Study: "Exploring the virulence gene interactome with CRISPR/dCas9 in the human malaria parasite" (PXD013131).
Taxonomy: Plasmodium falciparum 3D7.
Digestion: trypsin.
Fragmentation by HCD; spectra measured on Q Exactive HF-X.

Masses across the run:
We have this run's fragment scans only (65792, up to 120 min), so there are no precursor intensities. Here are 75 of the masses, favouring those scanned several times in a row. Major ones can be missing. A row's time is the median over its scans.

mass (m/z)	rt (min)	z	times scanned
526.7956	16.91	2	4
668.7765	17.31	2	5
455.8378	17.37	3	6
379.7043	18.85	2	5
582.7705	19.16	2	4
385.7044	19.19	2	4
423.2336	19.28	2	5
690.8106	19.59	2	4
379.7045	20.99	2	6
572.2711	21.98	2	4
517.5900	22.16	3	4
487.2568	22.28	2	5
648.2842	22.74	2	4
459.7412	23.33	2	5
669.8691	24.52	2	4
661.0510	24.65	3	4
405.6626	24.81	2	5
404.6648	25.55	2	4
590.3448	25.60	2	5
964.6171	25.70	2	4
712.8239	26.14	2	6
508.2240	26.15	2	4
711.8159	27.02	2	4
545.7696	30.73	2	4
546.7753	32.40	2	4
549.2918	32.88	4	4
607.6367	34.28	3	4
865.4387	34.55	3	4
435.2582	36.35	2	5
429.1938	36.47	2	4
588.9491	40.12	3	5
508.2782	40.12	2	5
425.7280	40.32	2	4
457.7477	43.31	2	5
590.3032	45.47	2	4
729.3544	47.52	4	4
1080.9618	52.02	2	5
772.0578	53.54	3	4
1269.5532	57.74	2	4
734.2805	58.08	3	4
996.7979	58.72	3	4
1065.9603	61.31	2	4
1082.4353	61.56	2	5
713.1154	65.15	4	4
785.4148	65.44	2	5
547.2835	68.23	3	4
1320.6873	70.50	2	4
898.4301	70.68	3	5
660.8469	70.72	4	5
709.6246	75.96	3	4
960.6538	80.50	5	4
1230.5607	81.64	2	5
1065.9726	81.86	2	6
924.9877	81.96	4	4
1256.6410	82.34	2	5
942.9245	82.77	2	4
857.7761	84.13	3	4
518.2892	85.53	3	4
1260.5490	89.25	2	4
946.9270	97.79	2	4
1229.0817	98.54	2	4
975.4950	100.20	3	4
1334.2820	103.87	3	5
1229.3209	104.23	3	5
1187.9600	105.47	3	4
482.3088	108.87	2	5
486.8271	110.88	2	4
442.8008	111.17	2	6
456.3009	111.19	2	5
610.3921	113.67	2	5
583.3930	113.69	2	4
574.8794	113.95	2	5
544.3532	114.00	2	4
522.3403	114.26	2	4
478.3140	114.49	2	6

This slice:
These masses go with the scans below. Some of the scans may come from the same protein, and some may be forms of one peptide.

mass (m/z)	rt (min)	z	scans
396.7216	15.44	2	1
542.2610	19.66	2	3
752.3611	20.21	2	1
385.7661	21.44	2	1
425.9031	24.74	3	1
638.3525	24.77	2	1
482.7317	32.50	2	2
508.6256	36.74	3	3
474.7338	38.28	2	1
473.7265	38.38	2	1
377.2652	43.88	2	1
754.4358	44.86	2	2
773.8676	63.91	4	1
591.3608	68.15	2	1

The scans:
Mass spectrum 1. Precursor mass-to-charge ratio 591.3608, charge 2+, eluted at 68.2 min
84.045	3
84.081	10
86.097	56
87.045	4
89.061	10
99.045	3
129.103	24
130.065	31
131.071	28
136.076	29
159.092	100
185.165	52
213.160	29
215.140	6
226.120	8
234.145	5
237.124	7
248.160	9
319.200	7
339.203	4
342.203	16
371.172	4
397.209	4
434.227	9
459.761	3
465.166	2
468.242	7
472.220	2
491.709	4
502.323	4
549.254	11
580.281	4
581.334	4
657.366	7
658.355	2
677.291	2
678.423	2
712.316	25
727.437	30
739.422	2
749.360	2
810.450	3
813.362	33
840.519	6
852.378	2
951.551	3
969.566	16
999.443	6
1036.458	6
Hits:
1. IVEIPQIELK: 90%
Protein: Inner membrane complex protein 1e, putative (PF3D7_0304100, O97229)
Peaks accounted for:
  502.323 y4
  727.437 y6
  840.519 y7
  969.566 y8
  213.160 b2
  342.203 b3
  129.103 y1-H2O
  951.551 y8-H2O
  185.165 a2
  339.203 internal IPQ
  581.334 internal PQIEL
  84.045 imm E-H2O
  84.081 imm K-NH3
  86.097 imm L/I

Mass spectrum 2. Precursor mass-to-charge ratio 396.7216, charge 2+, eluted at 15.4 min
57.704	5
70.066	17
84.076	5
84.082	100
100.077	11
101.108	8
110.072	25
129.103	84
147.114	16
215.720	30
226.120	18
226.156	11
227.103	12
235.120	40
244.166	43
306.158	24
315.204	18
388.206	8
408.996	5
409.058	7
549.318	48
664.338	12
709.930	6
Hits:
1. KDPHAPK: 99%
Protein: High mobility group protein B1 (PF3D7_1202900, Q8I616)
Peaks accounted for:
  147.114 y1
  244.166 y2
  315.204 y3
  549.318 y5
  664.338 y6
  129.103 y1-H2O
  226.156 y2-H2O
  226.120 b2-H2O
  227.103 b2-NH3
  101.108 a1
  388.206 parent-NH3^2
  235.120 internal PH
  306.158 internal PHA
  70.066 imm P
  84.082 imm K-NH3
  110.072 imm H

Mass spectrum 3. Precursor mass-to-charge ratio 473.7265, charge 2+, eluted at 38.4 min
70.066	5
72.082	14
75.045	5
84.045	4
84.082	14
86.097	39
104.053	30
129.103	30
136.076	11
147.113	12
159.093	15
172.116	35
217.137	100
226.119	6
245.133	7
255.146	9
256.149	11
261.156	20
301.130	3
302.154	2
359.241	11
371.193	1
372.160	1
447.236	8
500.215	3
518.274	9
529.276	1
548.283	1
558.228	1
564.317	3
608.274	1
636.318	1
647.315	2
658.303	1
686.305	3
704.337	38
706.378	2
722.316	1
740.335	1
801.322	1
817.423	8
Hits: none found

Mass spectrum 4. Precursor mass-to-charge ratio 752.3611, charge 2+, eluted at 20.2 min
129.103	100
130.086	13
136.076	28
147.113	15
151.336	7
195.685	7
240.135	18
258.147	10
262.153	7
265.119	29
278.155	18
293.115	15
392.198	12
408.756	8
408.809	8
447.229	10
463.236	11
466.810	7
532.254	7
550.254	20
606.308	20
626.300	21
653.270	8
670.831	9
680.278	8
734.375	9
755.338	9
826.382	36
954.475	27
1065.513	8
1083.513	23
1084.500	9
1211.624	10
Hits:
1. YEKEKAEYANMK: 99%
Protein: High mobility group protein B1 (PF3D7_1202900, Q8I616)
Peaks accounted for:
  147.113 y1
  278.155 y2
  392.198 y3
  463.236 y4
  626.300 y5
  755.338 y6
  826.382 y7
  954.475 y8
  1083.513 y9
  1211.624 y10
  606.308 y10^2
  670.831 y11^2
  293.115 b2
  550.254 b4
  129.103 y1-H2O
  130.086 y1-NH3
  1065.513 y9-H2O
  265.119 a2
  240.135 internal EK-H2O
  258.147 internal EK
  136.076 imm Y

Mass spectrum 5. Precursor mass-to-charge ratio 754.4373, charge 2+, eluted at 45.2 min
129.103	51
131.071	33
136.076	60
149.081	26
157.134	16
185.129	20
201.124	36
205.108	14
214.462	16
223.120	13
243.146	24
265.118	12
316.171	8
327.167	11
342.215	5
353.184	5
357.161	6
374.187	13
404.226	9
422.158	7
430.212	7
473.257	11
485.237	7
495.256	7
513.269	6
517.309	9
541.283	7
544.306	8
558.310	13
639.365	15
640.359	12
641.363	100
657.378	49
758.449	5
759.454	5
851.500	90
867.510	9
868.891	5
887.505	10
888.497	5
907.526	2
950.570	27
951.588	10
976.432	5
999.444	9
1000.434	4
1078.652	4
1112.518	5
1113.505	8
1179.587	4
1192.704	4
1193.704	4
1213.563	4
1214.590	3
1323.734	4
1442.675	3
Hits:
1. ALMNKVPLPPTAQK: 99%
Protein: Histone H2A (PF3D7_0320900, O97320)
Peaks accounted for:
  544.306 y5
  641.363 y6
  851.500 y8
  950.570 y9
  1078.652 y10
  1192.704 y11
  1323.734 y12
  185.129 b2
  316.171 b3
  430.212 b4
  558.310 b5
  657.378 b6
  867.510 b8
  129.103 y1-H2O
  541.283 b5-NH3
  639.365 b6-H2O
  640.359 b6-NH3
  157.134 a2
  243.146 internal NK
  342.215 internal NKV
  374.187 internal MNK
  473.257 internal MNKV
  495.256 internal PPTAQ
  1193.704 y11 13C

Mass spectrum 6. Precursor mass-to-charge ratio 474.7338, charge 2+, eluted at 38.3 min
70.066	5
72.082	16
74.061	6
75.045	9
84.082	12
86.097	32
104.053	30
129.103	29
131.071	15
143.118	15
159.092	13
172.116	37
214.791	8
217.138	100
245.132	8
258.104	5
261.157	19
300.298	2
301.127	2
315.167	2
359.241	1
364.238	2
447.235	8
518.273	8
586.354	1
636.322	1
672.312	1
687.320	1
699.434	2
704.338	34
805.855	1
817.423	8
Hits:
1. MIGEAWNK: 99%
Protein: High mobility group protein B1 (PF3D7_1202900, Q8I616)
Peaks accounted for:
  261.157 y2
  447.235 y3
  518.273 y4
  704.338 y6
  817.423 y7
  245.132 b2
  129.103 y1-H2O
  217.138 a2
  301.127 internal WN
  84.082 imm K-NH3
  86.097 imm L/I
  104.053 imm M
  159.092 imm W

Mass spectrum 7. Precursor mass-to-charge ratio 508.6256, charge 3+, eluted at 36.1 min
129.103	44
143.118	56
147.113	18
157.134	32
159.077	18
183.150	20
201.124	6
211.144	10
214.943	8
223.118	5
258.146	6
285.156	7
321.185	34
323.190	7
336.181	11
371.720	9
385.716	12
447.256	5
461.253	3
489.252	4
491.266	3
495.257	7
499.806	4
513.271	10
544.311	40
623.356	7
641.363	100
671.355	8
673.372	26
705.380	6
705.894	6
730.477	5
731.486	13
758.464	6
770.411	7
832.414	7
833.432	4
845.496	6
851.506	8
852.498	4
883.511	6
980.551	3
Compared with scan 5, the neutral mass is about 15.99 Da heavier. Shared peaks include scan 5's y5, y6 and y8. Moved by the same mass: that scan's b6 to 673.372, b8 to 883.511.
Hits:
1. ALM[Oxidation]NKVPLPPTAQK: 90%
Protein: Histone H2A (PF3D7_0320900, O97320)
Peaks accounted for:
  147.113 y1
  447.256 y4
  544.311 y5
  641.363 y6
  321.185 y6^2
  851.506 y8
  673.372 b6
  385.716 b7^2
  883.511 b8
  129.103 y1-H2O
  258.146 y2-NH3
  623.356 y6-H2O
  157.134 a2
  183.150 internal PL-CO
  211.144 internal PL
  489.252 internal M[Oxidation]NKV
  495.257 internal PPTAQ

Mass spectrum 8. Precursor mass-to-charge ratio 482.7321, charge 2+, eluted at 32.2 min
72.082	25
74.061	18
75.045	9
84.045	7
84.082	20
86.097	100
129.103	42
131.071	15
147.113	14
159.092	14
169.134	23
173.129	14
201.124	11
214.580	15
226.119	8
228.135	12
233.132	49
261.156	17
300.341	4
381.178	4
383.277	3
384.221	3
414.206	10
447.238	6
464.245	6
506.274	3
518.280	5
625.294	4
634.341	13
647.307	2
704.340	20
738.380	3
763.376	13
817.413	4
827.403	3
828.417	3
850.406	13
Relative to scan 6, this peptide measures about 16.00 Da heavier. The peaks in common include scan 6's y2, y3, y4, y6 and y7.
Hits:
1. M[Oxidation]IGEAWNK: 99%
Protein: High mobility group protein B1 (PF3D7_1202900, Q8I616)
Peaks accounted for:
  147.113 y1
  261.156 y2
  447.238 y3
  518.280 y4
  647.307 y5
  704.340 y6
  817.413 y7
  129.103 y1-H2O
  233.132 a2
  84.045 imm E-H2O
  84.082 imm K-NH3
  86.097 imm L/I
  159.092 imm W

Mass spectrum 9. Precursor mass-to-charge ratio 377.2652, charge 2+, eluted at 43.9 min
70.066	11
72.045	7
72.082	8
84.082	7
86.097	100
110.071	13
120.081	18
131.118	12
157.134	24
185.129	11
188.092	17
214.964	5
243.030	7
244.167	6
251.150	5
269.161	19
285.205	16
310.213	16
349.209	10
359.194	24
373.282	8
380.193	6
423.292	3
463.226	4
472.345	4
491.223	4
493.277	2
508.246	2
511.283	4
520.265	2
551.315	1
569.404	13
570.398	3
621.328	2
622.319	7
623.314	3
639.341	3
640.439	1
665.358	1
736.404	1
Hits:
1. LAPVLIK: 95%
Protein: Glycylpeptide N-tetradecanoyltransferase (NMT, Q8ILW6)
Peaks accounted for:
  373.282 y3
  472.345 y4
  569.404 y5
  285.205 y5^2
  640.439 y6
  185.129 b2
  157.134 a2
  310.213 internal PVL
  70.066 imm P
  72.082 imm V
  84.082 imm K-NH3
  86.097 imm L/I

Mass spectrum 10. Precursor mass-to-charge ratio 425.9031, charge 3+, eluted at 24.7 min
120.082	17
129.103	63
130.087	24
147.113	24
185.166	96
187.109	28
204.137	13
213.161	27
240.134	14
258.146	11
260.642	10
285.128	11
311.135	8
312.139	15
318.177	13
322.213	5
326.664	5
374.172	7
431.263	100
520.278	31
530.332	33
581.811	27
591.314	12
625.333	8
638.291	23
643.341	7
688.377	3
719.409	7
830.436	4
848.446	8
Hits:
1. LGEKEKAPFEK: 99%
Protein: High mobility group protein B1 (PF3D7_1202900, Q8I616)
Peaks accounted for:
  147.113 y1
  520.278 y4
  260.642 y4^2
  591.314 y5
  719.409 y6
  848.446 y7
  581.811 y10^2
  129.103 y1-H2O
  130.087 y1-NH3
  258.146 y2-H2O
  830.436 y7-H2O
  374.172 internal PFE
  120.082 imm F

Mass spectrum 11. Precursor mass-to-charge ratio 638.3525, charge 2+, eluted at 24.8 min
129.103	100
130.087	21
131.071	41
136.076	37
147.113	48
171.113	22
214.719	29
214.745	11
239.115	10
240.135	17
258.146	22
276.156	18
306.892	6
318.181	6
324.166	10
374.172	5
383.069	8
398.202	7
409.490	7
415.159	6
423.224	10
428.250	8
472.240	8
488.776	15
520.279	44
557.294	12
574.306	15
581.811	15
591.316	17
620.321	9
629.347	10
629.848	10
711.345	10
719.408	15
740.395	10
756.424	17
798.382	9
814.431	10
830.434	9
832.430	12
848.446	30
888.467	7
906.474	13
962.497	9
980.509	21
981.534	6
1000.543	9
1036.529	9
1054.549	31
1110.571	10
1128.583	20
The same neutral mass as scan 10, at another charge and at about the same time. Shared peaks include that scan's y1, y4, y5, y6, y7 and y10^2.
Hits:
1. LGEKEKAPFEK: 99%
Protein: High mobility group protein B1 (PF3D7_1202900, Q8I616)
Peaks accounted for:
  147.113 y1
  276.156 y2
  423.224 y3
  520.279 y4
  591.316 y5
  719.408 y6
  848.446 y7
  488.776 y8^2
  581.811 y10^2
  171.113 b2
  428.250 b4
  557.294 b5
  756.424 b7
  1000.543 b9
  129.103 y1-H2O
  130.087 y1-NH3
  258.146 y2-H2O
  830.434 y7-H2O
  629.347 parent-H2O^2
  374.172 internal PFE
  629.848 parent-H2O^2 13C

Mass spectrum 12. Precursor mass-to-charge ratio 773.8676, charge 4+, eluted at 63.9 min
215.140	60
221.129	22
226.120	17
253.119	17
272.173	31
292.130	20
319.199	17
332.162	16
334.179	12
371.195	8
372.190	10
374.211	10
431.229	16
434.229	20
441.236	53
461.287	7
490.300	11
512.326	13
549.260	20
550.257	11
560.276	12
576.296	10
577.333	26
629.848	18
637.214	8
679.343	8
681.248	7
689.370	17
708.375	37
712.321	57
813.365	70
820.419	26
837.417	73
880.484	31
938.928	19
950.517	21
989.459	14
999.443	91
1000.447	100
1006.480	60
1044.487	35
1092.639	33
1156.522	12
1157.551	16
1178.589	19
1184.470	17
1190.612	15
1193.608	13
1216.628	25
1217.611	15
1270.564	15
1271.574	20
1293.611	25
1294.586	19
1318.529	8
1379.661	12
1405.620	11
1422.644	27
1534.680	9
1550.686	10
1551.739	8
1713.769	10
Hits:
1. DAMNNPHLLPLYYQEDNNIEMSTNKK: 90%
Protein: Inner membrane complex protein 1e, putative (PF3D7_0304100, O97229)
Peaks accounted for:
  490.300 y4
  577.333 y5
  708.375 y6
  837.417 y7
  1178.589 y10
  1293.611 y11
  1422.644 y12
  1713.769 y14
  938.928 y15^2
  1006.480 b9
  1216.628 b11
  1405.620 y12-NH3
  989.459 b9-NH3
  374.211 internal PLY
  431.229 internal STNK
  461.287 internal PHLL

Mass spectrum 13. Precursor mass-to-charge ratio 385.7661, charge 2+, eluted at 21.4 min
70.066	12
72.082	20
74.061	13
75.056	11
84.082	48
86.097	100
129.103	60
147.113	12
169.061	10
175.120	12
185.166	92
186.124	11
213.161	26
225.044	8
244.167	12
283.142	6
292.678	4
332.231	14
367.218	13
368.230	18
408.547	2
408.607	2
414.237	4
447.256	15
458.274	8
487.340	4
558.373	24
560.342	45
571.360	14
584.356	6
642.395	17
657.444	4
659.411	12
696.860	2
Hits:
1. IVAIAKR: 55%
Protein: DNA repair protein RAD51 homolog (PF3D7_1107400, Q8IIS8), if the peptide is right
Peaks accounted for:
  175.120 y1
  487.340 y4
  558.373 y5
  657.444 y6
  213.161 b2
  185.166 a2
  72.082 imm V
  84.082 imm K-NH3
  86.097 imm L/I

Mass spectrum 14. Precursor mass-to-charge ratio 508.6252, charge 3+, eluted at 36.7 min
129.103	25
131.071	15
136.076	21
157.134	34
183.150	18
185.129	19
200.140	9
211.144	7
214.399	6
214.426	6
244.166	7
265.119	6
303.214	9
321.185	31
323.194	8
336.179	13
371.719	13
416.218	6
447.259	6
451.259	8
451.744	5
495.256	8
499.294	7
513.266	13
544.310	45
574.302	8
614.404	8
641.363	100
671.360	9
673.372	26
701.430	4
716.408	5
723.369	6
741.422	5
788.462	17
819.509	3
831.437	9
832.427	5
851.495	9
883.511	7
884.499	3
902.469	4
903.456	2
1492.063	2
The same precursor as scan 7. Shared peaks include scan 7's b6, b8, y4, y5, y6, y6^2 and y8.
Hits:
1. ALM[Oxidation]NKVPLPPTAQK: 90%
Protein: Histone H2A (PF3D7_0320900, O97320)
Peaks accounted for:
  447.259 y4
  544.310 y5
  641.363 y6
  321.185 y6^2
  851.495 y8
  185.129 b2
  574.302 b5
  673.372 b6
  883.511 b8
  129.103 y1-H2O
  819.509 b8-CH4SO
  157.134 a2
  183.150 internal PL-CO
  211.144 internal PL
  495.256 internal PPTAQ

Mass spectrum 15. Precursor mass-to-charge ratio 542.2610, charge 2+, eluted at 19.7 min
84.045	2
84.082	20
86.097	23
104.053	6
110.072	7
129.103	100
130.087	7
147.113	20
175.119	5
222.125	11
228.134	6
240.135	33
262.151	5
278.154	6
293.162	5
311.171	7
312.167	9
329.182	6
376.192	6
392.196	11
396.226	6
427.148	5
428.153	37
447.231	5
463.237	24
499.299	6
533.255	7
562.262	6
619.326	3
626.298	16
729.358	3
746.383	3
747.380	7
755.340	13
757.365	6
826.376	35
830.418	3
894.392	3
Relative to scan 4, this peptide measures about 420.20 Da lighter. The peaks in common include scan 4's y1, y2, y3, y4, y5, y6 and y7.
Hits:
1. EKAEYANMK: 99%
Protein: High mobility group protein B1 (PF3D7_1202900, Q8I616)
Peaks accounted for:
  147.113 y1
  278.154 y2
  392.196 y3
  463.237 y4
  626.298 y5
  755.340 y6
  826.376 y7
  329.182 b3
  129.103 y1-H2O
  130.087 y1-NH3
  240.135 b2-H2O
  311.171 b3-H2O
  533.255 parent-H2O^2
  84.045 imm E-H2O
  84.082 imm K-NH3
  104.053 imm M

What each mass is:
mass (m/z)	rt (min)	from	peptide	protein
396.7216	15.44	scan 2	KDPHAPK	High mobility group protein B1 (Q8I616)
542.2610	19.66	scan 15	EKAEYANMK	High mobility group protein B1 (Q8I616)
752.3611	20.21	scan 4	YEKEKAEYANMK	High mobility group protein B1 (Q8I616)
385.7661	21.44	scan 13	IVAIAKR (uncertain)	DNA repair protein RAD51 homolog (Q8IIS8), if the peptide is right
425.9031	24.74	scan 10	LGEKEKAPFEK	High mobility group protein B1 (Q8I616)
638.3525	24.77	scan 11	LGEKEKAPFEK	High mobility group protein B1 (Q8I616)
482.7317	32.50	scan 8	M[Oxidation]IGEAWNK	High mobility group protein B1 (Q8I616)
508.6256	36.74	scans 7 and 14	ALM[Oxidation]NKVPLPPTAQK	Histone H2A (O97320)
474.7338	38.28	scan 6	MIGEAWNK	High mobility group protein B1 (Q8I616)
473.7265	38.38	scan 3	unknown	-
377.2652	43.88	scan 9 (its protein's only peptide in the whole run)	LAPVLIK	NMT (rests on one peptide)
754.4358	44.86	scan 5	ALMNKVPLPPTAQK	Histone H2A (O97320)
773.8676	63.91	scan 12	DAMNNPHLLPLYYQEDNNIEMSTNKK	Inner membrane complex protein 1e, putative (O97229)
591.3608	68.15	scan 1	IVEIPQIELK	Inner membrane complex protein 1e, putative (O97229)

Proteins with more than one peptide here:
- Scans 1 and 12: 2 peptides of Inner membrane complex protein 1e, putative (PF3D7_0304100, O97229). These scans cover residues 205-214 and 337-362 of its 525 residues.
- Scans 2, 4, 6, 8, 10, 11 and 15: 5 peptides of High mobility group protein B1 (PF3D7_1202900, Q8I616). These scans cover residues 16-22, 56-74 and 83-94 of its 97 residues.